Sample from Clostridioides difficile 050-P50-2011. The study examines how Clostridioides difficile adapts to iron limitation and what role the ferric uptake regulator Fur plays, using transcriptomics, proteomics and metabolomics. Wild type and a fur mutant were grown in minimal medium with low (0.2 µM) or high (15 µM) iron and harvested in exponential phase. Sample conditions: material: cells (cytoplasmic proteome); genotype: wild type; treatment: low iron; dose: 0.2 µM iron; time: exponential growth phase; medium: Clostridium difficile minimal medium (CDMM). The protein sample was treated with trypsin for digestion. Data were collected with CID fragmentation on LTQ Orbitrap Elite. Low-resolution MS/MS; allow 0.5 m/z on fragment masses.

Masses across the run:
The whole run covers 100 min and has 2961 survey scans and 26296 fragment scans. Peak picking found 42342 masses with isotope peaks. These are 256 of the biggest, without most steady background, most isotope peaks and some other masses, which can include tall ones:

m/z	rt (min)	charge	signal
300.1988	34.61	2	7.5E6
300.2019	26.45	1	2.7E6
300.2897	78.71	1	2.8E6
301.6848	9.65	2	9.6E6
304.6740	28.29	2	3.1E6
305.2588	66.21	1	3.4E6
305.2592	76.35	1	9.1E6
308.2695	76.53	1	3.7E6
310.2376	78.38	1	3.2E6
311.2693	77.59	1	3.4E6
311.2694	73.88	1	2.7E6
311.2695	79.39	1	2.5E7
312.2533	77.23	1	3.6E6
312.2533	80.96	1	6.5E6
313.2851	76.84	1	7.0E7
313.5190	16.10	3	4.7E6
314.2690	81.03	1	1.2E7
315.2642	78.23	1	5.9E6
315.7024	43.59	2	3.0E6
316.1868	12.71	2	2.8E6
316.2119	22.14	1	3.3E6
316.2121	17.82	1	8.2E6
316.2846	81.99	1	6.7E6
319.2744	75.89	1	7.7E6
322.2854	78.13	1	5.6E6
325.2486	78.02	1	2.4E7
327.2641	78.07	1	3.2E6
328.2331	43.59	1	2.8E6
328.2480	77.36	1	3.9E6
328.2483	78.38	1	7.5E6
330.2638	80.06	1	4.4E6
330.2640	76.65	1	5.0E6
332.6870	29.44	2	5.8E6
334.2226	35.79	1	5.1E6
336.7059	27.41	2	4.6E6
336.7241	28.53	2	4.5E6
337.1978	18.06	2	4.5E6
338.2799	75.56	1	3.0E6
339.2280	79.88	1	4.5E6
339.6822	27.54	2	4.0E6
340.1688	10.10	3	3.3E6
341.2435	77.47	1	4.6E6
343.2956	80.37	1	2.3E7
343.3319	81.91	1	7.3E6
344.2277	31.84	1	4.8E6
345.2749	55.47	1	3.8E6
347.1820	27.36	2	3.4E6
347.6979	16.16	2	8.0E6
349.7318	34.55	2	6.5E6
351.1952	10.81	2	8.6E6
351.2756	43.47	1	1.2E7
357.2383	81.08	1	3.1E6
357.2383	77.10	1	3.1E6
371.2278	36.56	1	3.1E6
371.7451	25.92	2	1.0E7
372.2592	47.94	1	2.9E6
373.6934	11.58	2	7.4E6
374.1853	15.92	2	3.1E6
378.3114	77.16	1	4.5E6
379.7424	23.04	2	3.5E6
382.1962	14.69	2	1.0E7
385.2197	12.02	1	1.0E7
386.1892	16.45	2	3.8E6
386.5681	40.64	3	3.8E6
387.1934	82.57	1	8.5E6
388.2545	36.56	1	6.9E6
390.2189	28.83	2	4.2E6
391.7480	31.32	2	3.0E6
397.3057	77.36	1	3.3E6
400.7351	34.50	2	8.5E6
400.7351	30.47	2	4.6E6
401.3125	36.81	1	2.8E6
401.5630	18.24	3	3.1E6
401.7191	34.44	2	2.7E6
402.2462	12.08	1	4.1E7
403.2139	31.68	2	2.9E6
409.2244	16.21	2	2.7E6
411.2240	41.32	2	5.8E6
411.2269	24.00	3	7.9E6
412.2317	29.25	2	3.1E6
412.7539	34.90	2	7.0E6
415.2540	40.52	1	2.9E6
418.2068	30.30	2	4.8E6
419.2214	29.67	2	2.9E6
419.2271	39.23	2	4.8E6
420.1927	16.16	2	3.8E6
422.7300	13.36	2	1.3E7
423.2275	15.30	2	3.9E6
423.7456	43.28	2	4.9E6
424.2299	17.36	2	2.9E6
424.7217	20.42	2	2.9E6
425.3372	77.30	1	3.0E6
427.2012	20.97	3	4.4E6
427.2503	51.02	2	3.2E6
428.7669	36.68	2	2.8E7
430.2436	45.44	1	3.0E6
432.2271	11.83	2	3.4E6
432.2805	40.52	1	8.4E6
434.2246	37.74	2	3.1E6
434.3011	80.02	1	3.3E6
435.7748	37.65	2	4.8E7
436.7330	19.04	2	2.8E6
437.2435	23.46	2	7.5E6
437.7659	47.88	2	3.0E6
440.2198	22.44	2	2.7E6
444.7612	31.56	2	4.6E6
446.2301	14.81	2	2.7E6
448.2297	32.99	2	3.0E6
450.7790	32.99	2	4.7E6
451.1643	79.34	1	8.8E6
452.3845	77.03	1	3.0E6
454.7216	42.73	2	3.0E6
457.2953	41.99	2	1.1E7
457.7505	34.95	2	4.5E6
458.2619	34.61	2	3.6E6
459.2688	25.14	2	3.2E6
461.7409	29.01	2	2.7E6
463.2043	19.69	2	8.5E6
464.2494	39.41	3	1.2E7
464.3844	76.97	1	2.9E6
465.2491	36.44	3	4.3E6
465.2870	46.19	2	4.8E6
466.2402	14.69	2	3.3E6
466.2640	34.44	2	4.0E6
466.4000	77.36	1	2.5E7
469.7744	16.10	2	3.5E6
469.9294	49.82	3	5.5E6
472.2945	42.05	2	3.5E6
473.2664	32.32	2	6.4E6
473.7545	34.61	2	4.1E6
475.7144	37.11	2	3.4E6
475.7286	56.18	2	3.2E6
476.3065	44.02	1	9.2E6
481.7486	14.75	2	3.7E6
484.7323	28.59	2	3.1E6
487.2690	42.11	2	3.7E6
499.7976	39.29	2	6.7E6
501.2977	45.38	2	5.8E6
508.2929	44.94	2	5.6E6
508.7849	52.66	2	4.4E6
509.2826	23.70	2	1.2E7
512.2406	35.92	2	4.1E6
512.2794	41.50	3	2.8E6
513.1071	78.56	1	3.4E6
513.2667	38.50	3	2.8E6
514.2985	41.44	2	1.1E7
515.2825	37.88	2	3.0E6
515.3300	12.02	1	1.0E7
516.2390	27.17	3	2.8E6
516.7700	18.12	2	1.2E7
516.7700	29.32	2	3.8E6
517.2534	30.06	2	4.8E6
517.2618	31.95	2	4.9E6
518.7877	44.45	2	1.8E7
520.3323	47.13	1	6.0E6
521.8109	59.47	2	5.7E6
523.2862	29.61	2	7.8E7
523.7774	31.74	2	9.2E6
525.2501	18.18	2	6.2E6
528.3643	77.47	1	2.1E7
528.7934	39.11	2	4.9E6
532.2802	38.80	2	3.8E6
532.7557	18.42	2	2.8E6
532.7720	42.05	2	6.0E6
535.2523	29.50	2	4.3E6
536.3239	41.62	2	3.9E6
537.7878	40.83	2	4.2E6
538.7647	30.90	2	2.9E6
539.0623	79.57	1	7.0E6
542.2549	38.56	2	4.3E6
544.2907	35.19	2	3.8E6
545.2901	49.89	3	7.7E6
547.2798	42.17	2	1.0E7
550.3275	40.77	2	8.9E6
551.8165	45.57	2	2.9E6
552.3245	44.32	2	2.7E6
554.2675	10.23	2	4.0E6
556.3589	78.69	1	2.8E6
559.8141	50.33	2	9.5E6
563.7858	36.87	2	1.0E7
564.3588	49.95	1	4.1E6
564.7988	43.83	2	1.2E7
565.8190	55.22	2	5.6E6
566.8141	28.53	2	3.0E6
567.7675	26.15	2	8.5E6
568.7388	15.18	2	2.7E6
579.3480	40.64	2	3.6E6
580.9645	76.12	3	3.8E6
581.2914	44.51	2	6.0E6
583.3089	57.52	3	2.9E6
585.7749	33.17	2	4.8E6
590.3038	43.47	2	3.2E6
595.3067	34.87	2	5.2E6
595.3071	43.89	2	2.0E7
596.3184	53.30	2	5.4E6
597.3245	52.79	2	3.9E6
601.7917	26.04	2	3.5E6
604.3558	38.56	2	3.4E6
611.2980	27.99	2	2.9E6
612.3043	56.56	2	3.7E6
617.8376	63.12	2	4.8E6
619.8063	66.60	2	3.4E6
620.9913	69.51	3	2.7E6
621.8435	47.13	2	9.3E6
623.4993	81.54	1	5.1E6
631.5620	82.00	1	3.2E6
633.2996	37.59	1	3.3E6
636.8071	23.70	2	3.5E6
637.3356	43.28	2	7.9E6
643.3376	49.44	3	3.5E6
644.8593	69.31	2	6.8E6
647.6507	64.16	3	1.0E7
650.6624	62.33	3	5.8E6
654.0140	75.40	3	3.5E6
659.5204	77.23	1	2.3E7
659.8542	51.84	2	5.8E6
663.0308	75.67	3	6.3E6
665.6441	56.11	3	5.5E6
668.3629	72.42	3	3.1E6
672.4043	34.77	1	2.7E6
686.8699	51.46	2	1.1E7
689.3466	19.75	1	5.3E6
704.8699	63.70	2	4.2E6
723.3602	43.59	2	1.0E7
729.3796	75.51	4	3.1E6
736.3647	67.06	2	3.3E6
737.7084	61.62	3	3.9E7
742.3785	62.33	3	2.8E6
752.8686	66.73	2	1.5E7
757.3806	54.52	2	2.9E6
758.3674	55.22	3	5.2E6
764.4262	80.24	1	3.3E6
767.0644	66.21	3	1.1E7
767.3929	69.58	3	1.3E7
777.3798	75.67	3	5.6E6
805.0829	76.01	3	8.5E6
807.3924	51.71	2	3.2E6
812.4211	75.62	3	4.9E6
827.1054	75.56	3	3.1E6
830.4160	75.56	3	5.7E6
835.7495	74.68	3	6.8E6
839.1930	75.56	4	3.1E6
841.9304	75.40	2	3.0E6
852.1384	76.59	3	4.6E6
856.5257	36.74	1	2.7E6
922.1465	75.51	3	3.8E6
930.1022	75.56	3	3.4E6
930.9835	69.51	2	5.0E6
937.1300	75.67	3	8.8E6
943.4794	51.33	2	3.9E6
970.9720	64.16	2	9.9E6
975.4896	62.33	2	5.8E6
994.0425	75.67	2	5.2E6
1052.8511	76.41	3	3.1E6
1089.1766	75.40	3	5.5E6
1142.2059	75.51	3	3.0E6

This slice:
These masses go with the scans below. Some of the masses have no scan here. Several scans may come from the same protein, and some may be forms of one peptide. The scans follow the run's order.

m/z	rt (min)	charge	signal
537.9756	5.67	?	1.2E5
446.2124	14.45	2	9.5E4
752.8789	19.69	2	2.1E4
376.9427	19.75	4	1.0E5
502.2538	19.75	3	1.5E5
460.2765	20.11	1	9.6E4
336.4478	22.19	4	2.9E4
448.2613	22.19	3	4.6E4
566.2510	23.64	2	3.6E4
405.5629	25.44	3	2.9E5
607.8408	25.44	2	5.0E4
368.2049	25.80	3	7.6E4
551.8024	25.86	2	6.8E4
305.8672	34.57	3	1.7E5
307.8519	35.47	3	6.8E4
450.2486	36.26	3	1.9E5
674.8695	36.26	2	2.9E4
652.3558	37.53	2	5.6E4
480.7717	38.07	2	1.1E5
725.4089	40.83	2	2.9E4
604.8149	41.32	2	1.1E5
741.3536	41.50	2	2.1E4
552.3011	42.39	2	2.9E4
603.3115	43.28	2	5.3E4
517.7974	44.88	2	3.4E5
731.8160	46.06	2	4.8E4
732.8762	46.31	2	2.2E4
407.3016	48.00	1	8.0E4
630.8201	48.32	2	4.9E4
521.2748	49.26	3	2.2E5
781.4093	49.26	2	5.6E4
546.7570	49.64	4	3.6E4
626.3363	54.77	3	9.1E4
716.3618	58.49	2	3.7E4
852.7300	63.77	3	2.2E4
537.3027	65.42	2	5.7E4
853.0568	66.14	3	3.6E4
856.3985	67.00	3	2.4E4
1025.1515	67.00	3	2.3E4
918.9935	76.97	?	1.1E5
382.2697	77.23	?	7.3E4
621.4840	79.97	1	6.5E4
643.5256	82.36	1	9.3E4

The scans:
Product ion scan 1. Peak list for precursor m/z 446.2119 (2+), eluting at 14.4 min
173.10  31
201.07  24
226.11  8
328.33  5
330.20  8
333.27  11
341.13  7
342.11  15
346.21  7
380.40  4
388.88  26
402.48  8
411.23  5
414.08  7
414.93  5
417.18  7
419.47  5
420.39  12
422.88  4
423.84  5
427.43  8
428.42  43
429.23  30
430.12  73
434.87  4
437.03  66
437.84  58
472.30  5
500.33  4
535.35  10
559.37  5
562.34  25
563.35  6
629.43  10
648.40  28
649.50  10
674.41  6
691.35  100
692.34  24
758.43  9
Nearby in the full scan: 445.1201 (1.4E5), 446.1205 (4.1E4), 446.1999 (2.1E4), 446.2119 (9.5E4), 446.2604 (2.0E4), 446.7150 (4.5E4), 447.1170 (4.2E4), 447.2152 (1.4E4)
Peptide call: SLENDGTR, 0.95
Protein: Toxin A (tcdA, P16154)
Peak identities: 691.35 (y(6)), 437.03 (p-H2O++), 173.10 (a(2)), 562.34 (y(5)), 692.34 (y(6) isotope), 201.07 (b(2)), 333.27 (y(3)), 330.20 (b(3)), 346.21 (y(6)++), 563.35 (y(5) isotope), 674.41 (y(6)-NH3), 559.37 (b(5))

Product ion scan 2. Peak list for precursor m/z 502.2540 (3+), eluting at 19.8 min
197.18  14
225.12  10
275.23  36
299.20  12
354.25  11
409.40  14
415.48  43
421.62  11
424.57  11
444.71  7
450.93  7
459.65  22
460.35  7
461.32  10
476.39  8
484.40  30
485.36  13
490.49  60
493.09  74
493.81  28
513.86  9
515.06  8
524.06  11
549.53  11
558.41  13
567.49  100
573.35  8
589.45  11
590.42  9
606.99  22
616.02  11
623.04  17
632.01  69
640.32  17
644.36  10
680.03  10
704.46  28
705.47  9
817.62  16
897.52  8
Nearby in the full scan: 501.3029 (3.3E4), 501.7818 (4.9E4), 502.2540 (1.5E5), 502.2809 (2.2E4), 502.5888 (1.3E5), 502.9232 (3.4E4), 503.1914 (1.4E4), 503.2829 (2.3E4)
Peptide call: EIESQAKEEADKK, 0.99
Protein: Ribonuclease Y (rny, Q18BJ3)
Peak identities: 567.49 (y(10)++), 632.01 (y(11)++), 275.23 (y(2)), 606.99 (b(11)-H2O++), 459.65 (y(8)++ or y(12)+++), 623.04 (y(11)-H2O++), 640.32 (b(6)-H2O), 558.41 (b(10)++ or y(10)-H2O++), 424.57 (y(7)++), 354.25 (b(3)-H2O), 421.62 (y(11)+++), 524.06 (y(9)++), 616.02 (b(11)++), 461.32 (y(4)), 225.12 (b(2)-H2O), 680.03 (b(12)++), 513.86 (b(9)-H2O++), 573.35 (y(5)-NH3), 897.52 (b(8)-H2O), 450.93 (y(8)-H2O++)

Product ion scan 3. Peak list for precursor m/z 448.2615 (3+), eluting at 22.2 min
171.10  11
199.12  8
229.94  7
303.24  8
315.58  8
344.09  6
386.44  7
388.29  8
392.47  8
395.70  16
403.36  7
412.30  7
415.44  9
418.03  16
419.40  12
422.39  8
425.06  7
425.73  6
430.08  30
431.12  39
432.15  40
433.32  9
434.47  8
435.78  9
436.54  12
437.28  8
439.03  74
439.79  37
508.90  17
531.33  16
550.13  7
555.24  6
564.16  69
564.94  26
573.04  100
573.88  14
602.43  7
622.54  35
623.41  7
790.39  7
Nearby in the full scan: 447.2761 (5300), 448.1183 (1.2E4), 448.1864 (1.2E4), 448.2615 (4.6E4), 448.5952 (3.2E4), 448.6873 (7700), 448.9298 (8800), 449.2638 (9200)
Peptide call: VVQKEEVLDRK, 0.99
Protein: Ribonuclease Y (rny, Q18BJ3)
Peak identities: 573.04 (y(9)++), 622.54 (y(10)++), 508.90 (y(8)++), 531.33 (y(4)), 418.03 (y(3)), 171.10 (a(2)), 415.44 (y(10)+++), 435.78 (y(7)-H2O++), 199.12 (b(2)), 315.58 (y(5)++), 303.24 (y(2)), 437.28 (b(4)-H2O)

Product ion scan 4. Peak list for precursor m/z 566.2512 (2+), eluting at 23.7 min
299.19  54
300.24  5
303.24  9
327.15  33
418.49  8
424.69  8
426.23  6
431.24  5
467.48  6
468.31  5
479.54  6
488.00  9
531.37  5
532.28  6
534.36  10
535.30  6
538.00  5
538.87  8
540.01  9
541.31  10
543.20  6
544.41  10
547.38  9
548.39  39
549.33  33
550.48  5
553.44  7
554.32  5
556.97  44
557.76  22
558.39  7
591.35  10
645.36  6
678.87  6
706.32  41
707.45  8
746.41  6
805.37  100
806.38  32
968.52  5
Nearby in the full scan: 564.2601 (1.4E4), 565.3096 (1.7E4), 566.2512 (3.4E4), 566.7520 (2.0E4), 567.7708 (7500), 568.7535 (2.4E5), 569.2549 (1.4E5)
Peptide call: YYVDNNTDK, 0.99
Protein: Toxin A (tcdA, P16154)
Peak identities: 805.37 (y(7)), 299.19 (a(2)), 556.97 (p-H2O++), 706.32 (y(6)), 327.15 (b(2)), 806.38 (y(7) isotope), 541.31 (b(4)), 591.35 (y(5)), 707.45 (y(6) isotope), 426.23 (b(3))

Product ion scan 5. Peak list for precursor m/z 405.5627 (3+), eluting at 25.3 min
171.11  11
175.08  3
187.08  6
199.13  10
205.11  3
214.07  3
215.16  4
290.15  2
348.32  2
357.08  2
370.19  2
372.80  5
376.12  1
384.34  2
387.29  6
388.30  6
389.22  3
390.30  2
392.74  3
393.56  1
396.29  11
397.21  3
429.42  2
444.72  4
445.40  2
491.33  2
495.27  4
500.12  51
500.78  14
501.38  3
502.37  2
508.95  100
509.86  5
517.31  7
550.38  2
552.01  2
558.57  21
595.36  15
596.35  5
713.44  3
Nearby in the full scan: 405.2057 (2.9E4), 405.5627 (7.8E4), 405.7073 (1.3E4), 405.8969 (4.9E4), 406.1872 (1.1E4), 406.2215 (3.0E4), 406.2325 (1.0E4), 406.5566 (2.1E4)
Against scan 3, this peptide measures about 128.10 Da lighter. Recurring here: that scan's b(2). Shifted by that mass, divided by the ion's charge: that scan's y(2) to 175.08 (y(1) here), y(3) to 290.15 (y(2) here), y(8)++ to 444.72 (y(7)++ here), y(9)++ to 508.95 (y(8)++ here), y(10)++ to 558.57 (y(9)++ here).
Peptide call: VVQKEEVLDR, 0.99
Protein: Ribonuclease Y (rny, Q18BJ3)
Peak identities: 508.95 (y(8)++), 500.12 (y(8)-H2O++ or y(8)-NH3++), 558.57 (y(9)++), 171.11 (a(2)), 199.13 (b(2)), 444.72 (y(7)++), 175.08 (y(1)), 713.44 (b(6)), 290.15 (y(2))

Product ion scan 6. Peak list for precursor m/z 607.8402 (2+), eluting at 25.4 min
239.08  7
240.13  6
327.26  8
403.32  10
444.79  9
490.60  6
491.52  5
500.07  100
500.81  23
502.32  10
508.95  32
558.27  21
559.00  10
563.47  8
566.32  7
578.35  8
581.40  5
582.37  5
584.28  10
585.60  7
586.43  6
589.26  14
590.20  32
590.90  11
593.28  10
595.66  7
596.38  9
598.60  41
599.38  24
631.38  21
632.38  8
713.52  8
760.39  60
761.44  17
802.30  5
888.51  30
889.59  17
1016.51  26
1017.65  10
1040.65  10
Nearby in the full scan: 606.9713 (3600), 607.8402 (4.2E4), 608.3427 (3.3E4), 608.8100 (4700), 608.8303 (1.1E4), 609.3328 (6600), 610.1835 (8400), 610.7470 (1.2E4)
The same neutral mass as scan 5, in a different charge state and at about the same time. The peaks in common include scan 5's b(6), y(7)++, y(8)++ and y(9)++.
Peptide call: VVQKEEVLDR, 0.99
Protein: Ribonuclease Y (rny, Q18BJ3)
Peak identities: 500.07 (y(8)-H2O++), 760.39 (y(6)), 598.60 (p-H2O++), 508.95 (y(8)++), 888.51 (y(7)), 1016.51 (y(8)), 631.38 (y(5)), 558.27 (y(9)++), 761.44 (y(6) isotope), 889.59 (y(7) isotope), 403.32 (y(3)), 584.28 (b(5)), 502.32 (y(4)), 1040.65 (b(9)), 1017.65 (y(8) isotope), 444.79 (y(7)++), 327.26 (b(3)), 713.52 (b(6)), 632.38 (y(5) isotope), 566.32 (b(5)-H2O)

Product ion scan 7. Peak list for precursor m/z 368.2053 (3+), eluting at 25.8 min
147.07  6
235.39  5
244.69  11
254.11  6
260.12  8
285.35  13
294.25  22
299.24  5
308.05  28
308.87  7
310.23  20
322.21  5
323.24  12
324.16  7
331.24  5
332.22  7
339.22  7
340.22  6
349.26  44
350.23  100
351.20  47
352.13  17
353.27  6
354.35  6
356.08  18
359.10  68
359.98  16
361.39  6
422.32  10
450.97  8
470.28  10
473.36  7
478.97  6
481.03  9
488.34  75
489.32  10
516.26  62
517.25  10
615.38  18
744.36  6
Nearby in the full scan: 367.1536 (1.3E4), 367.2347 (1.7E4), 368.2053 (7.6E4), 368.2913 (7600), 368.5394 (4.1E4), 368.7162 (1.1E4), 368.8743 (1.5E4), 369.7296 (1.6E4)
Peptide call: KEEEVEVIK, 0.99
Protein: Ribonuclease Y (rny, Q18BJ3)
Peak identities: 488.34 (y(4)), 516.26 (b(4)), 308.05 (b(5)++), 294.25 (y(5)++), 615.38 (b(5)), 285.35 (y(5)-H2O++), 244.69 (y(4)++), 422.32 (b(7)++), 517.25 (b(4) isotope), 489.32 (y(4) isotope), 260.12 (y(2)), 147.07 (y(1)), 744.36 (b(6)), 299.24 (b(5)-H2O++)

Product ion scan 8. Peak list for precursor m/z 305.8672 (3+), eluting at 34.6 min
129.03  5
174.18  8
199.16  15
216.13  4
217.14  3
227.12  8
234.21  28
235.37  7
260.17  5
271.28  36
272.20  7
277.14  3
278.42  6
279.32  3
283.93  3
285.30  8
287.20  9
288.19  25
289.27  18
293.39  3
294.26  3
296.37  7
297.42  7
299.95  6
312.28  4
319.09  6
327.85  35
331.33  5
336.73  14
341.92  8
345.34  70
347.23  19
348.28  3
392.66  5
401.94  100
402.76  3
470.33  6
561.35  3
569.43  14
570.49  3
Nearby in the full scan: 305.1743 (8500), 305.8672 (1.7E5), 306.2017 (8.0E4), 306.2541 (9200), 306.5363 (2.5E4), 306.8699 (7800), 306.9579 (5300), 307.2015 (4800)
Peptide call: LIKDVLSK, 0.99
Protein: Toxin A (tcdA, P16154)
Peak identities: 401.94 (y(7)++), 345.34 (y(6)++), 234.21 (y(2)), 347.23 (y(3)), 199.16 (a(2)), 569.43 (b(5)), 285.30 (b(5)++), 341.92 (b(6)++), 470.33 (b(4)), 216.13 (y(2)-H2O), 561.35 (y(5)), 570.49 (b(5) isotope)

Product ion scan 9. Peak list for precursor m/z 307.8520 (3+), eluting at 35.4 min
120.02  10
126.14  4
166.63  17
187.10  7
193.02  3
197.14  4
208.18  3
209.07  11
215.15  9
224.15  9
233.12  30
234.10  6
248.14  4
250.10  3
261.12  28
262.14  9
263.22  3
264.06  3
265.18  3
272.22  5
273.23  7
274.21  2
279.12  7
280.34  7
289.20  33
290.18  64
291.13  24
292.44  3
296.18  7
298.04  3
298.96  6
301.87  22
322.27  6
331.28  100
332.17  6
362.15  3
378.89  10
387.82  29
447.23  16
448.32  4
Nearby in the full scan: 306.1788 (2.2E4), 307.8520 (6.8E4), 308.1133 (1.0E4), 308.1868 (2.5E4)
Peptide call: FLTLN[Deamidated]GKK, 0.98
Protein: Toxin A (tcdA, P16154)
Peak identities: 331.28 (y(6)++), 233.12 (a(2)), 387.82 (y(7)++), 261.12 (b(2)), 301.87 (p-H2O+++), 166.63 (y(3)++), 447.23 (y(4)), 120.02 (Imm-F), 224.15 (y(4)++), 448.32 (y(4) isotope), 362.15 (b(3))

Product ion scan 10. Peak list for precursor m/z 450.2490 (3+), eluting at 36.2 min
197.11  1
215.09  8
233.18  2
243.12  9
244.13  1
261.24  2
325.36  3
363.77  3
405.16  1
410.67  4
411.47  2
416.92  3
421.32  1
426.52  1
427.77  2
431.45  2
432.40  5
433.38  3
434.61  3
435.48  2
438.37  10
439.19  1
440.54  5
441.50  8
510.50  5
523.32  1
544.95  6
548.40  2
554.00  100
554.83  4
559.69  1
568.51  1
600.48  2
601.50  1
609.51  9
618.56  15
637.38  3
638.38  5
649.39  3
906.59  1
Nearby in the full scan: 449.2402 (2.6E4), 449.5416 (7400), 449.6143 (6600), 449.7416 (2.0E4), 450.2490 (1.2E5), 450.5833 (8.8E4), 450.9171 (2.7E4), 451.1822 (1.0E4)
Peptide call: LESISGITSDKAK, 0.99
Protein: Ribonuclease Y (rny, Q18BJ3)
Peak identities: 554.00 (y(11)++), 618.56 (y(12)++), 243.12 (b(2)), 609.51 (y(12)-H2O++), 215.09 (a(2)), 544.95 (y(11)-H2O++), 510.50 (y(10)++), 325.36 (y(6)++), 649.39 (y(6))

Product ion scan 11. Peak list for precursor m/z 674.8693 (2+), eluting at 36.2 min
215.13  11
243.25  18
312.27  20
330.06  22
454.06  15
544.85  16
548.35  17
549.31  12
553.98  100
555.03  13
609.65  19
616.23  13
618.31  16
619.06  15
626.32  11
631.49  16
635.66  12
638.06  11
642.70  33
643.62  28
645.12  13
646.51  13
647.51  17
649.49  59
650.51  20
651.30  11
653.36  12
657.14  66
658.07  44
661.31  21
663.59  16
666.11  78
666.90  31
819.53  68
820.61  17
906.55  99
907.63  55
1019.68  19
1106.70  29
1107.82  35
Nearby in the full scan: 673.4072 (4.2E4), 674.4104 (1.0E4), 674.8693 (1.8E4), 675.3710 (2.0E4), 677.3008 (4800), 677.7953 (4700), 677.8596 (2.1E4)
Same neutral mass as scan 10, in a different charge state and at about the same time. The peaks in common include scan 10's b(2), y(6), y(11)++ and y(12)++.
Peptide call: LESISGITSDKAK, 0.99
Protein: Ribonuclease Y (rny, Q18BJ3)
Peak identities: 553.98 (y(11)++), 906.55 (y(9)), 666.11 (p-H2O++), 819.53 (y(8)), 649.49 (y(6)), 907.63 (y(9) isotope), 1106.70 (y(11)), 650.51 (y(6) isotope), 312.27 (b(3)-H2O), 1019.68 (y(10)), 243.25 (b(2)), 820.61 (y(8) isotope), 548.35 (y(5)), 618.31 (y(12)++), 544.85 (y(11)-H2O++), 631.49 (y(6)-H2O), 454.06 (y(9)++), 215.13 (a(2))

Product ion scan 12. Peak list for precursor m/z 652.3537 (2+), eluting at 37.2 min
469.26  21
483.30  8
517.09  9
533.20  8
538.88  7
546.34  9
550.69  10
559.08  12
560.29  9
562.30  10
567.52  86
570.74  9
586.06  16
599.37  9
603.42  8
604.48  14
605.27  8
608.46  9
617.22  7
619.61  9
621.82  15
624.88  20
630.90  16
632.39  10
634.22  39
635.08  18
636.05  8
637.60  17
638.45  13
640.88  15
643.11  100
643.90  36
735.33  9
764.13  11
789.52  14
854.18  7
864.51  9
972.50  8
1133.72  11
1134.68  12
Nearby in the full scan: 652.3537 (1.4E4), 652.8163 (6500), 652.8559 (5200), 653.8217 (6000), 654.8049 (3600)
Peptide call: AVTGWQTIDGKK, 0.85
Protein: Toxin A (tcdA, P16154)
Peak identities: 643.11 (p-H2O++), 567.52 (y(10)++), 789.52 (y(7)), 1133.72 (y(10)), 517.09 (y(9)++), 972.50 (b(9)), 617.22 (y(11)++)

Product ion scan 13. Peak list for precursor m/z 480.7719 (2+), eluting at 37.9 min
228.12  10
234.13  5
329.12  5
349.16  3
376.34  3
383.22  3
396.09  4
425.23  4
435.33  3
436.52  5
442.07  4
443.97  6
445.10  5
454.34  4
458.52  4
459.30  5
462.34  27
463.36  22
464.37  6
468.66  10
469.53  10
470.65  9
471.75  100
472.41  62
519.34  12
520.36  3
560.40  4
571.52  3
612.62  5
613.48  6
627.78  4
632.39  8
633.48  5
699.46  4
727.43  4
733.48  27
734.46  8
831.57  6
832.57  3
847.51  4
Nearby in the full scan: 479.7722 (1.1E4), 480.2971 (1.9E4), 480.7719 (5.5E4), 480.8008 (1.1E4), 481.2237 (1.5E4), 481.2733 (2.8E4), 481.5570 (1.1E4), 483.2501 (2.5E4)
Peptide call: INTLGLDSK, 0.99
Protein: Toxin A (tcdA, P16154)
Peak identities: 471.75 (p-H2O++), 462.34 (y(4)), 733.48 (y(7)), 519.34 (y(5)), 228.12 (b(2)), 734.46 (y(7) isotope), 632.39 (y(6)), 329.12 (b(3)), 234.13 (y(2)), 699.46 (a(7)), 847.51 (y(8)), 727.43 (b(7)), 425.23 (b(4)-NH3), 520.36 (y(5) isotope), 349.16 (y(3))

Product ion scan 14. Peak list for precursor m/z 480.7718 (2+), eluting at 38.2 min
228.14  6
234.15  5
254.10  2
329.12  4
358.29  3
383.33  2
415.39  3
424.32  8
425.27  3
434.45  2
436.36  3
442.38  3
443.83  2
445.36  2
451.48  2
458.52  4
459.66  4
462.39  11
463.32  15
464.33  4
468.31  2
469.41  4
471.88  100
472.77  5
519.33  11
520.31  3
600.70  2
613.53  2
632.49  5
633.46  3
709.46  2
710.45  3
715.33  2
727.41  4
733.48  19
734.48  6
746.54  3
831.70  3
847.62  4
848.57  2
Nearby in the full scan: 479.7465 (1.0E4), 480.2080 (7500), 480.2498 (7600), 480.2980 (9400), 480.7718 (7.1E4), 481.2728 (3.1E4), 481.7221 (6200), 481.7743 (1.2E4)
Same precursor as scan 13 and at about the same time. The peaks in common include that scan's b(3), b(7), y(2), y(4), y(5), y(6), y(7) and y(8).
Peptide call: INTLGLDSK, 0.99
Protein: Toxin A (tcdA, P16154)
Peak identities: 471.88 (p-H2O++), 733.48 (y(7)), 462.39 (y(4)), 519.33 (y(5)), 424.32 (b(4)-H2O or y(8)++), 228.14 (b(2)), 734.48 (y(7) isotope), 632.49 (y(6)), 234.15 (y(2)), 329.12 (b(3)), 727.41 (b(7)), 847.62 (y(8)), 710.45 (b(7)-NH3), 442.38 (b(4)), 520.31 (y(5) isotope), 709.46 (b(7)-H2O), 445.36 (y(4)-NH3), 848.57 (y(8) isotope)

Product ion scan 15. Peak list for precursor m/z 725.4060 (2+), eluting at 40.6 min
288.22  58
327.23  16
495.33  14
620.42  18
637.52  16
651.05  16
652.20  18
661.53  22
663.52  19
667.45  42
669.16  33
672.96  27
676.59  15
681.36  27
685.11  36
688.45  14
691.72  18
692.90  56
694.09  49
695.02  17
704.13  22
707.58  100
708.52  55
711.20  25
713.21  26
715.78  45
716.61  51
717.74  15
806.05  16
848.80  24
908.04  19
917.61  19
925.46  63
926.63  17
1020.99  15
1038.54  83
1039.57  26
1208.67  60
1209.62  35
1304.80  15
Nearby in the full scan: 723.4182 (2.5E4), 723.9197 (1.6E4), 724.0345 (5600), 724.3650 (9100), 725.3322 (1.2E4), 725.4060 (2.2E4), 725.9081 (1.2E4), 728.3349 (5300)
Peptide call: IKGILSNTQSFNK, 0.99
Protein: Toxin A (tcdA, P16154)
Peak identities: 1038.54 (y(9)), 925.46 (y(8)), 1208.67 (y(11)), 716.61 (p-H2O++), 1209.62 (y(11) isotope), 669.16 (y(12)++), 1039.57 (y(9) isotope), 926.63 (y(8) isotope), 495.33 (y(4))

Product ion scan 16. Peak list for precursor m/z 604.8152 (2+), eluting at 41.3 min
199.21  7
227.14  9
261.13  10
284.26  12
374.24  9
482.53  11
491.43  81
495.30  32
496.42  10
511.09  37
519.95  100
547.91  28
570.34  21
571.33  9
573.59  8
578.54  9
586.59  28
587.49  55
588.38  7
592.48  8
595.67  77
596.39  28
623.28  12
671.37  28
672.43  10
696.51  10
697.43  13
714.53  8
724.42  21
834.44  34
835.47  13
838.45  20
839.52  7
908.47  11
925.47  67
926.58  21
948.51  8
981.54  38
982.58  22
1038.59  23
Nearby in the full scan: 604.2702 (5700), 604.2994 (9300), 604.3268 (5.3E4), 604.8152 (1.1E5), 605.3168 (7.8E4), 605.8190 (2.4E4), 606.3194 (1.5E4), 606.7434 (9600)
Against scan 15, the neutral mass is about 241.18 Da lighter. Shared peaks include that scan's y(4), y(8) and y(9).
Peptide call: GILSNTQSFNK, 0.99
Protein: Toxin A (tcdA, P16154)
Peak identities: 519.95 (y(9)++), 595.67 (p-H2O++), 925.47 (y(8)), 495.30 (y(4)), 1038.59 (y(9)), 724.42 (y(6)), 926.58 (y(8) isotope), 838.45 (y(7)), 697.43 (b(7)-NH3), 623.28 (y(5)), 284.26 (b(3)), 908.47 (y(8)-NH3), 696.51 (b(7)-H2O), 496.42 (y(4) isotope), 261.13 (y(2)), 714.53 (b(7)), 948.51 (b(9)), 839.52 (y(7) isotope)

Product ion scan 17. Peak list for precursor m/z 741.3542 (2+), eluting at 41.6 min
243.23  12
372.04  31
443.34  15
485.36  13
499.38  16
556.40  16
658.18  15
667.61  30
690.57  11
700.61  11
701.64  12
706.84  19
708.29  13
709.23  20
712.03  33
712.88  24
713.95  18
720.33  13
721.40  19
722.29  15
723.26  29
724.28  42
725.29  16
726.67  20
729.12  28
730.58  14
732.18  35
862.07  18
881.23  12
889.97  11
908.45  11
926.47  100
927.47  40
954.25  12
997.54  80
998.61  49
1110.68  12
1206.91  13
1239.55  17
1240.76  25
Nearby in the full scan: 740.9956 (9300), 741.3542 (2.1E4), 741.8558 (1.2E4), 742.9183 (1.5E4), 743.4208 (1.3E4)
Peptide call: LEEIAN[Deamidated]SYEGVEK, 0.85
Protein: Ribonuclease Y (rny, Q18BJ3)
Peak identities: 926.47 (y(8)), 997.54 (y(9)), 998.61 (y(9) isotope), 724.28 (y(6)), 927.47 (y(8) isotope), 732.18 (p-H2O++), 372.04 (b(3)), 1239.55 (y(11)), 725.29 (y(6) isotope), 499.38 (y(9)++), 556.40 (b(5)), 485.36 (b(4)), 1110.68 (y(10)), 243.23 (b(2)), 908.45 (y(8)-H2O)

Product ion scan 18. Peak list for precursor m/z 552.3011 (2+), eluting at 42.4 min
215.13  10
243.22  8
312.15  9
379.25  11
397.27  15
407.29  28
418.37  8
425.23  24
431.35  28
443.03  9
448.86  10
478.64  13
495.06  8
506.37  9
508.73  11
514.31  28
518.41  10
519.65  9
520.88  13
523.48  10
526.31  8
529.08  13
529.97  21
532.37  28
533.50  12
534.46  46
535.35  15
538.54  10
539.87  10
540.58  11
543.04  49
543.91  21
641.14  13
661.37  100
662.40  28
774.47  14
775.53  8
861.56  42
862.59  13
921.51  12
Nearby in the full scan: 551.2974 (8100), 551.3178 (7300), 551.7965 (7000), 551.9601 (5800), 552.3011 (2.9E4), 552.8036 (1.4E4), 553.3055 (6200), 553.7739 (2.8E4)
Peptide call: EISIENGTIK, 0.95
Protein: Toxin A (tcdA, P16154)
Peak identities: 661.37 (y(6)), 543.04 (p-H2O++), 861.56 (y(8)), 662.40 (y(6) isotope), 431.35 (y(8)++), 514.31 (y(5)-H2O), 532.37 (y(5)), 425.23 (b(4)-H2O), 774.47 (y(7)), 862.59 (y(8) isotope), 533.50 (y(5) isotope), 215.13 (a(2)), 443.03 (b(4)), 312.15 (b(3)-H2O), 418.37 (y(4)), 775.53 (y(7) isotope)

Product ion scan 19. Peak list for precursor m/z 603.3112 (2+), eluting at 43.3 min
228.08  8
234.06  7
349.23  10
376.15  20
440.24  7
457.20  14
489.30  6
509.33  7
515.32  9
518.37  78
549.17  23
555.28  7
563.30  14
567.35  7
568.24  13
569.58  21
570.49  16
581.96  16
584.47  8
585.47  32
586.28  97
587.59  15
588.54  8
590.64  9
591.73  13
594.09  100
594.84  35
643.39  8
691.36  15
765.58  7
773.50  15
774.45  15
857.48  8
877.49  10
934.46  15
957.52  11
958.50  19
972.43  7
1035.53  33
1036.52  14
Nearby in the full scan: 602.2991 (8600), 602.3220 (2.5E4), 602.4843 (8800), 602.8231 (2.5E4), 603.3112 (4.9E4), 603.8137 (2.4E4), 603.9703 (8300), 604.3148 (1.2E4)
Peptide call: AVTGWQTIDSK, 0.99
Protein: a variant or close relative of Toxin A (tcdA, P16154)
Peak identities: 594.09 (p-H2O++), 518.37 (y(9)++), 1035.53 (y(9)), 691.36 (y(6)), 934.46 (y(8)), 1036.52 (y(9) isotope), 563.30 (y(5)), 877.49 (y(7)), 349.23 (y(3)), 515.32 (b(5)), 857.48 (b(8)), 643.39 (b(6)), 972.43 (b(9)), 234.06 (y(2)), 509.33 (y(9)-H2O++)

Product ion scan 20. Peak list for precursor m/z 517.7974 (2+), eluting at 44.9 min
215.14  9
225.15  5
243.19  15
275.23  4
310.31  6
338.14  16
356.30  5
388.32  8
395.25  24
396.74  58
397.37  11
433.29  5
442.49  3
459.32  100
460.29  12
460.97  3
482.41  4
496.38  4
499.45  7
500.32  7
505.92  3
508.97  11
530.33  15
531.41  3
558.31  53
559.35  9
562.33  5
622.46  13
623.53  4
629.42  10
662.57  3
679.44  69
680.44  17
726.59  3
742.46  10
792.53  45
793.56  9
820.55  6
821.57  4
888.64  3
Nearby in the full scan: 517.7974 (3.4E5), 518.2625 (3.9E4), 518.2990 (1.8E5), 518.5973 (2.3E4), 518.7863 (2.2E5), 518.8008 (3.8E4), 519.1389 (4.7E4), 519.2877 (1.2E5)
Peptide call: EIIGYAIQK, 0.99
Protein: Ribonuclease Y (rny, Q18BJ3)
Peak identities: 459.32 (y(4)), 679.44 (y(6)), 396.74 (y(7)++), 558.31 (b(5)-H2O), 792.53 (y(7)), 395.25 (b(4)-H2O), 680.44 (y(6) isotope), 338.14 (b(3)-H2O), 243.19 (b(2)), 622.46 (y(5)), 460.29 (y(4) isotope), 508.97 (p-H2O++), 629.42 (b(6)-H2O), 742.46 (b(7)-H2O), 793.56 (y(7) isotope), 559.35 (b(5)-H2O isotope), 215.14 (a(2)), 388.32 (y(3)), 225.15 (b(2)-H2O), 356.30 (b(3)), 275.23 (y(2)), 623.53 (y(5) isotope)

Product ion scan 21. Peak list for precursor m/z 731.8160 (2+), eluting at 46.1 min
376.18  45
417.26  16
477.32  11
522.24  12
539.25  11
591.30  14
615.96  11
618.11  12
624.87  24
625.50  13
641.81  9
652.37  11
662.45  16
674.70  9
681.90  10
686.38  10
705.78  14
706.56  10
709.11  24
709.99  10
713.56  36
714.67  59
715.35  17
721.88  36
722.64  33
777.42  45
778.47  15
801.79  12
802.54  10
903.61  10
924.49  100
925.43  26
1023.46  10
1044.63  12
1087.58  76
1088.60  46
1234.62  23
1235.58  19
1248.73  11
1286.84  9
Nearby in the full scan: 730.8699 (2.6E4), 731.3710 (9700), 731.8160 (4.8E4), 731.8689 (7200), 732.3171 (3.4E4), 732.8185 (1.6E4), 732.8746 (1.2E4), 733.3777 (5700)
Peptide call: NNFYFDANNESK, 0.99
Protein: Toxin A (tcdA, P16154)
Peak identities: 924.49 (y(8)), 1087.58 (y(9)), 1088.60 (y(9) isotope), 777.42 (y(7)), 376.18 (b(3)), 925.43 (y(8) isotope), 1234.62 (y(10)), 1235.58 (y(10) isotope), 662.45 (y(6)), 778.47 (y(7) isotope), 591.30 (y(5)), 522.24 (b(4)-NH3), 618.11 (y(10)++), 539.25 (b(4)), 477.32 (y(4)), 686.38 (b(5))

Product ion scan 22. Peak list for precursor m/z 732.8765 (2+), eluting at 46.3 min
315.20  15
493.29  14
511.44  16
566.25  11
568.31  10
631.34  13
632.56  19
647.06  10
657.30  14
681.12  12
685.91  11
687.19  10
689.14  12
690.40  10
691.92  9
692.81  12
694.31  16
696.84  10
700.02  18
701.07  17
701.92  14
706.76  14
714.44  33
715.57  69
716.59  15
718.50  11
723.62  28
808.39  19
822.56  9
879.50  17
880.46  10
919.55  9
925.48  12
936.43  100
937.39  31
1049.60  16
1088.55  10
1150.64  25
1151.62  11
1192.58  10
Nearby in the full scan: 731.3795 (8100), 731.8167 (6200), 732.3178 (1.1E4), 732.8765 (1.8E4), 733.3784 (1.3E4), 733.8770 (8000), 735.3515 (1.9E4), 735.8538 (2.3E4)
Peptide call: NSITIGANQYEVR, 0.99
Protein: Toxin A (tcdA, P16154)
Peak identities: 936.43 (y(8)), 937.39 (y(8) isotope), 1150.64 (y(10)), 808.39 (y(6)), 632.56 (y(11)++), 879.50 (y(7)), 1049.60 (y(9)), 511.44 (b(5)-H2O), 694.31 (y(5)), 315.20 (b(3)), 657.30 (b(7)), 566.25 (y(4)), 1151.62 (y(10) isotope), 880.46 (y(7) isotope), 568.31 (b(6)-H2O)

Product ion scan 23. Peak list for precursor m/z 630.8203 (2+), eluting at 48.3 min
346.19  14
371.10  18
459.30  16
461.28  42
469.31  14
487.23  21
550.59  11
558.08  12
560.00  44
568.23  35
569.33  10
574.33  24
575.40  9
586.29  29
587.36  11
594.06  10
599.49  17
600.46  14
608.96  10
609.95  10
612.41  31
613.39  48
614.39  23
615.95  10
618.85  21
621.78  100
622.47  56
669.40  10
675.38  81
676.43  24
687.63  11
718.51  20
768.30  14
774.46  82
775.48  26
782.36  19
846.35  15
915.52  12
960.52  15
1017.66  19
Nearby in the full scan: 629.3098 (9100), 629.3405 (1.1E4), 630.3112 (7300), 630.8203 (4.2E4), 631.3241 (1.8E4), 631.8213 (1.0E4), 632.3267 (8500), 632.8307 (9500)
Peptide call: AATGWVTIDGNR, 0.99
Protein: Toxin A (tcdA, P16154)
Peak identities: 621.78 (p-H2O++), 774.46 (y(7)), 675.38 (y(6)), 560.00 (y(10)++), 461.28 (y(4)), 568.23 (b(6)-H2O), 586.29 (b(6)), 775.48 (y(7) isotope), 676.43 (y(6) isotope), 574.33 (y(5)), 487.23 (b(5)), 1017.66 (y(9)), 782.36 (b(8)-H2O), 459.30 (a(5)), 960.52 (y(8)), 469.31 (b(5)-H2O), 346.19 (y(3)), 915.52 (b(9)), 587.36 (b(6) isotope), 569.33 (b(6)-H2O isotope), 669.40 (b(7)-H2O), 575.40 (y(5) isotope)

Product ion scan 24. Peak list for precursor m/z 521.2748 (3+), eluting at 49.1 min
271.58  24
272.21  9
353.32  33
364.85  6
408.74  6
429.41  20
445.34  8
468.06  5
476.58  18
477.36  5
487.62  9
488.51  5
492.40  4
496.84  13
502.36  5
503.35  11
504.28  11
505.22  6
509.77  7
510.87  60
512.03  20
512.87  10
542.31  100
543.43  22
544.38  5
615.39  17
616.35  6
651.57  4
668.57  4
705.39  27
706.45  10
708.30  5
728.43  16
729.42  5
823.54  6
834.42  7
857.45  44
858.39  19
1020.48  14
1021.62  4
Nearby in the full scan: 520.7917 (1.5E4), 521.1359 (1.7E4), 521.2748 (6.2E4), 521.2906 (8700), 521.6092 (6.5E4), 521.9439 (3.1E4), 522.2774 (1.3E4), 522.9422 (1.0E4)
Peptide call: KIEDELEYPGQIK, 0.99
Protein: Ribonuclease Y (rny, Q18BJ3)
Peak identities: 542.31 (y(5)), 510.87 (b(8)++), 857.45 (b(7)), 353.32 (y(6)++), 705.39 (y(6)), 271.58 (y(5)++), 543.43 (y(5) isotope), 429.41 (b(7)++), 858.39 (b(7) isotope), 615.39 (b(5)), 728.43 (b(6)), 1020.48 (b(8)), 706.45 (y(6) isotope), 445.34 (y(4)), 834.42 (y(7)), 364.85 (b(6)++), 616.35 (b(5) isotope), 408.74 (y(7)-H2O++), 729.42 (b(6) isotope), 1021.62 (b(8) isotope)

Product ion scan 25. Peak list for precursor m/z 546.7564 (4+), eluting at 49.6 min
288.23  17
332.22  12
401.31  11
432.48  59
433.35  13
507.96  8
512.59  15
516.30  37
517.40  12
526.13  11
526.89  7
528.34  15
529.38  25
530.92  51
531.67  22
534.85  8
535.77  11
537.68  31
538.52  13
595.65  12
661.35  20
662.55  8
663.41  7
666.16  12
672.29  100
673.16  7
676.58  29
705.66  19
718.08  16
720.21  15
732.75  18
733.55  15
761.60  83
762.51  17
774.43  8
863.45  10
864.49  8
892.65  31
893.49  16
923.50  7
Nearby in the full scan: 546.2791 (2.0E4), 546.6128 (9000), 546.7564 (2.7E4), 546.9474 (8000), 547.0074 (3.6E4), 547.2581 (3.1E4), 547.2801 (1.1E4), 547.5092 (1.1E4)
Peptide call: AVDHEM[Oxidation]EGTHVEIGM[Oxidation]DLLR, 0.90
Protein: Ribonuclease Y (rny, Q18BJ3)
Peak identities: 672.29 (y(17)+++), 761.60 (b(14)++), 516.30 (y(4)), 892.65 (b(16)++), 676.58 (b(12)++), 531.67 (y(9)++), 732.75 (b(13)++), 288.23 (y(2)), 720.21 (y(6)), 332.22 (y(5)++), 517.40 (y(4) isotope), 401.31 (y(3))

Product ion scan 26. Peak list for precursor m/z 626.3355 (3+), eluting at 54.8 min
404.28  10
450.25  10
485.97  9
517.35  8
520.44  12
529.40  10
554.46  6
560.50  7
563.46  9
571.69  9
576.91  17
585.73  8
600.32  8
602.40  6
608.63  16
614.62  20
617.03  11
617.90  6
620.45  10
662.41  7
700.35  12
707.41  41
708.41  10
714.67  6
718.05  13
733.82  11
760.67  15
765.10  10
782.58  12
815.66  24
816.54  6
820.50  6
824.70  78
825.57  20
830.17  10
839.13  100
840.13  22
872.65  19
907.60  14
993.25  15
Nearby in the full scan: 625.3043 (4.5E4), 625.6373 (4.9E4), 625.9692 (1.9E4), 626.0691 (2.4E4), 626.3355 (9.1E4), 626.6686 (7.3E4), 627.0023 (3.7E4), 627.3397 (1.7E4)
Peptide call: TQQLEKLESISGITSDK, 0.99
Protein: Ribonuclease Y (rny, Q18BJ3)
Peak identities: 824.70 (y(15)++), 707.41 (y(7)), 815.66 (y(15)-H2O++), 576.91 (b(10)-H2O++), 760.67 (y(14)++), 907.60 (y(9)), 520.44 (b(9)-H2O++), 708.41 (y(7) isotope), 529.40 (b(9)++), 450.25 (y(4)), 765.10 (b(14)++), 485.97 (b(8)++), 563.46 (y(5)), 600.32 (b(5)), 602.40 (y(6)-H2O), 820.50 (y(8)), 714.67 (b(13)++)

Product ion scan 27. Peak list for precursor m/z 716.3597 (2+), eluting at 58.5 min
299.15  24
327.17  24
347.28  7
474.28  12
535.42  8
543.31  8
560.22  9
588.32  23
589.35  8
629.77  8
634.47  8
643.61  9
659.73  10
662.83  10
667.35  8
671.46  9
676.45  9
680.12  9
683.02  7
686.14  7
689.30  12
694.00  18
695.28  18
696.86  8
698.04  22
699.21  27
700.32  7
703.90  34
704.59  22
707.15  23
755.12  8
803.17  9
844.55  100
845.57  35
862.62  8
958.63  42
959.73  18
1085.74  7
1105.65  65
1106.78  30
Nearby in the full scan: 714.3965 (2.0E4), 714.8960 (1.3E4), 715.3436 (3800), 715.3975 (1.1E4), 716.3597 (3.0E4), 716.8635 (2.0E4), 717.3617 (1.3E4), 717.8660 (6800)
Peptide call: YYFNPDTAIISK, 0.90
Protein: Toxin A (tcdA, P16154)
Peak identities: 844.55 (y(8)), 1105.65 (y(10)), 958.63 (y(9)), 845.57 (y(8) isotope), 1106.78 (y(10) isotope), 327.17 (b(2)), 299.15 (a(2)), 588.32 (b(4)), 959.73 (y(9) isotope), 474.28 (b(3)), 560.22 (a(4)), 667.35 (b(5)-H2O), 589.35 (b(4) isotope), 1085.74 (b(9)), 347.28 (y(3))

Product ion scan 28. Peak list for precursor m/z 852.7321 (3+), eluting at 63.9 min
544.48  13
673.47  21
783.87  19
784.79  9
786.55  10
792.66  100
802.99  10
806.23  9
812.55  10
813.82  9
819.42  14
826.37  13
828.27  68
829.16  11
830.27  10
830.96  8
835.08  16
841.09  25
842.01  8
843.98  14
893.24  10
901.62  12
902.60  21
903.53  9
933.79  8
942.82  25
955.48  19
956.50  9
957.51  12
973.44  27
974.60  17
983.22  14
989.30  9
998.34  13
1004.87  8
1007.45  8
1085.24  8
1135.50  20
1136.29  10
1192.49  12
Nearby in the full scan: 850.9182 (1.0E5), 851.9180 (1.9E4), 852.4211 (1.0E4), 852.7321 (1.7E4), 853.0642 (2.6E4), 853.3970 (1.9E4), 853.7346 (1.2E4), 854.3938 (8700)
Peptide call: GSNGFEYFAPANTDANNIEGQAIR, 0.90
Protein: Toxin A (tcdA, P16154)
Peak identities: 792.66 (y(15)++), 828.27 (y(16)++), 973.44 (b(9)), 942.82 (b(18)++), 902.60 (b(8)), 673.47 (y(6)), 955.48 (b(9)-H2O), 974.60 (b(9) isotope), 983.22 (y(18)++), 544.48 (y(5)), 901.62 (y(17)++), 786.55 (y(7)), 903.53 (b(8) isotope)

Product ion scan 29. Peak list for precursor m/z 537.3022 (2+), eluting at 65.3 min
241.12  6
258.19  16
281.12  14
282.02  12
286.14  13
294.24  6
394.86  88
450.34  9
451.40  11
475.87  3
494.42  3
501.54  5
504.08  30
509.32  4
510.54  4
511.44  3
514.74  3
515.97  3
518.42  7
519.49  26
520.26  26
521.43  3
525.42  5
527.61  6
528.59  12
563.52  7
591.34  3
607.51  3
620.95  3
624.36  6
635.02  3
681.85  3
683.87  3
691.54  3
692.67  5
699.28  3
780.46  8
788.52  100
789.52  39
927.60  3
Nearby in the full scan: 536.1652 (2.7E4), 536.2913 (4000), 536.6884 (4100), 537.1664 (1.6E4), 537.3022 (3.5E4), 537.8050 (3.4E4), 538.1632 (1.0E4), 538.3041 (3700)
Peptide call: N[Deamidated]GLPQIGVFK, 0.95
Protein: Toxin A (tcdA, P16154)
Peak identities: 788.52 (y(7)), 394.86 (y(7)++), 789.52 (y(7) isotope), 258.19 (a(3)), 286.14 (b(3)), 528.59 (p-H2O++), 451.40 (y(8)++), 450.34 (y(4)), 780.46 (b(8)), 563.52 (y(5)), 294.24 (y(2)), 624.36 (b(6)), 691.54 (y(6)), 927.60 (b(9))

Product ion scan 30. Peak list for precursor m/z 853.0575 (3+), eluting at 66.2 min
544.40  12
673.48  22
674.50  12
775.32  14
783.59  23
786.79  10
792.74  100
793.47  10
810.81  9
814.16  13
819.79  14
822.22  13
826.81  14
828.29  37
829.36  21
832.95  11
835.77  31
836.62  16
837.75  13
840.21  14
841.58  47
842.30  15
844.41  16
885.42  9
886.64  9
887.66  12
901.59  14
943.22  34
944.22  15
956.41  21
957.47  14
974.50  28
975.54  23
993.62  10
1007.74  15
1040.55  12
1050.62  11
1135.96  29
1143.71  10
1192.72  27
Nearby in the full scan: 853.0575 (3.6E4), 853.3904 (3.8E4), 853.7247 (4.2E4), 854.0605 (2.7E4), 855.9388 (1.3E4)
Peptide call: GSDGFEYFAPANTDANNIEGQAIR, 0.90
Protein: a variant or close relative of Toxin A (tcdA, P16154)
Peak identities: 792.74 (y(15)++), 828.29 (y(16)++), 943.22 (b(18)++), 673.48 (y(6)), 956.41 (b(9)-H2O), 1007.74 (b(19)++), 901.59 (y(17)++), 957.47 (b(9)-H2O isotope), 544.40 (y(5)), 674.50 (y(6) isotope), 885.42 (b(8)-H2O)

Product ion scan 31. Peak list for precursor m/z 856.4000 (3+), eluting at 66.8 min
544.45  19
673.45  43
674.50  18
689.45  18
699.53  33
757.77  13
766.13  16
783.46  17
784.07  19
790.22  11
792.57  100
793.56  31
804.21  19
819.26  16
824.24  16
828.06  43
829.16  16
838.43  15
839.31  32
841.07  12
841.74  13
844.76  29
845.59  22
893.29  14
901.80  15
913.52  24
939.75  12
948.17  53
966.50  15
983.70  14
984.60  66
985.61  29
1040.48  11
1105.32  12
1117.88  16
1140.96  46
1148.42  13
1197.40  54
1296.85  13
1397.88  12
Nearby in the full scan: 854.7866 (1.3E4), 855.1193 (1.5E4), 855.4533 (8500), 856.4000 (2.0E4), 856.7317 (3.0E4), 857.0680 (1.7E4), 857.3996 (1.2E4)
Peptide call: GPDGFEYFAPANTDANNIEGQAIR, 0.60
Protein: Toxin A (tcdA, P16154), if the peptide is right
Peak identities: 792.57 (y(15)++), 984.60 (b(9)), 1197.40 (b(23)++), 948.17 (b(18)++), 1140.96 (b(22)++), 673.45 (y(6)), 828.06 (y(16)++), 699.53 (y(13)-H2O++), 985.61 (b(9) isotope), 913.52 (b(8)), 544.45 (y(5)), 674.50 (y(6) isotope), 783.46 (y(15)-H2O++), 901.80 (y(17)++), 966.50 (b(9)-H2O), 1105.32 (b(21)++)

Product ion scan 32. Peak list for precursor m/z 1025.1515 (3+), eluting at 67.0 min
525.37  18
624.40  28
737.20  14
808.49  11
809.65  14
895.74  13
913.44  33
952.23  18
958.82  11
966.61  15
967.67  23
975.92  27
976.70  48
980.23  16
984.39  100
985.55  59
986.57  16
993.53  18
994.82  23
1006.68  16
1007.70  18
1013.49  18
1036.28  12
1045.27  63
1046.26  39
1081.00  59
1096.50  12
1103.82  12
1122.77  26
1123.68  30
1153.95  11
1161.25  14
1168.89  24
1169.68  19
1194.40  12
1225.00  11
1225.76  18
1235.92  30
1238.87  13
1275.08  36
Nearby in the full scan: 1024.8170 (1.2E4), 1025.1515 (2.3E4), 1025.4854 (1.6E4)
Peptide call: GPDGFEYFAPANTQNNNIEGQAIVYQSK with an M+1 precursor, 0.85
Protein: Toxin A (tcdA, P16154)
Peak identities: 984.39 (b(9)), 1045.27 (y(19)++), 985.55 (b(9) isotope), 1081.00 (y(20)++), 1275.08 (b(24)++), 913.44 (b(8)), 1235.92 (y(22)++ or y(11)), 624.40 (y(5)), 975.92 (b(18)++), 1122.77 (y(10)), 1168.89 (b(22)++), 993.53 (y(9)), 525.37 (y(4)), 952.23 (y(17)-H2O++), 1036.28 (y(19)-H2O++), 1153.95 (y(21)++), 1225.00 (b(23)++), 808.49 (y(7))

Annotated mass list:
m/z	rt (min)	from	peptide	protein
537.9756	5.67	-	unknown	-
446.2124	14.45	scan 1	SLENDGTR	tcdA
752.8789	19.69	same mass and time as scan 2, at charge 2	EIESQAKEEADKK	rny
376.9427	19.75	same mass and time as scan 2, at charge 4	EIESQAKEEADKK	rny
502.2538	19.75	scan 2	EIESQAKEEADKK	rny
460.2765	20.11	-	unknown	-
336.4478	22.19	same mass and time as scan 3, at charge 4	VVQKEEVLDRK	rny
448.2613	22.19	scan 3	VVQKEEVLDRK	rny
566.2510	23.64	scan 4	YYVDNNTDK	tcdA
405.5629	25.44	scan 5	VVQKEEVLDR	rny
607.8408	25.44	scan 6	VVQKEEVLDR	rny
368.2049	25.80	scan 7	KEEEVEVIK	rny
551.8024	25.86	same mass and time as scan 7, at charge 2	KEEEVEVIK	rny
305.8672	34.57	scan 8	LIKDVLSK	tcdA
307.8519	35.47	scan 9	FLTLN[Deamidated]GKK	tcdA
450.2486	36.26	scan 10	LESISGITSDKAK	rny
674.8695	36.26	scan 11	LESISGITSDKAK	rny
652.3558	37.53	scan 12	AVTGWQTIDGKK	tcdA
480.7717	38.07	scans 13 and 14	INTLGLDSK	tcdA
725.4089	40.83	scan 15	IKGILSNTQSFNK	tcdA
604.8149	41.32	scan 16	GILSNTQSFNK	tcdA
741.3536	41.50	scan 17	LEEIAN[Deamidated]SYEGVEK	rny
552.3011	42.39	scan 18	EISIENGTIK	tcdA
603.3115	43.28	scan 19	AVTGWQTIDSK	a variant or close relative of tcdA
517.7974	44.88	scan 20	EIIGYAIQK	rny
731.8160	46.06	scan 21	NNFYFDANNESK	tcdA
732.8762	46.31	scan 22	NSITIGANQYEVR	tcdA
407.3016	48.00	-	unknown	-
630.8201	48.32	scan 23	AATGWVTIDGNR	tcdA
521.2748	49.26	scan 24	KIEDELEYPGQIK	rny
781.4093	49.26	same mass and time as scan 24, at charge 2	KIEDELEYPGQIK	rny
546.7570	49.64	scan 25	AVDHEM[Oxidation]EGTHVEIGM[Oxidation]DLLR	rny
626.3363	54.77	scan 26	TQQLEKLESISGITSDK	rny
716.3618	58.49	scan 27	YYFNPDTAIISK	tcdA
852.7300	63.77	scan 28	GSNGFEYFAPANTDANNIEGQAIR	tcdA
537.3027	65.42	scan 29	N[Deamidated]GLPQIGVFK	tcdA
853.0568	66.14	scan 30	GSDGFEYFAPANTDANNIEGQAIR	a variant or close relative of tcdA
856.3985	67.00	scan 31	GPDGFEYFAPANTDANNIEGQAIR (uncertain)	tcdA, if the peptide is right
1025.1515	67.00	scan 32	GPDGFEYFAPANTQNNNIEGQAIVYQSK with an M+1 precursor	tcdA
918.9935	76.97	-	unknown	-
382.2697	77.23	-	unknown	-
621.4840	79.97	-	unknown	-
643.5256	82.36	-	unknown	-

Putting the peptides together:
- Scans 1, 4, 8, 9, 12, 13, 14, 15, 16, 18, 19, 21, 22, 23, 27, 28, 29, 30 and 32: 18 peptides of Toxin A (tcdA, P16154) or of its close relatives. Scan 31 may belong here too.
- Scans 2, 3, 5, 6, 7, 10, 11, 17, 20, 24, 25 and 26: 10 peptides of Ribonuclease Y (rny, Q18BJ3). These scans cover residues 91-101, 122-149, 170-182, 185-193, 366-384, 441-453 and 487-499 of its 513 residues.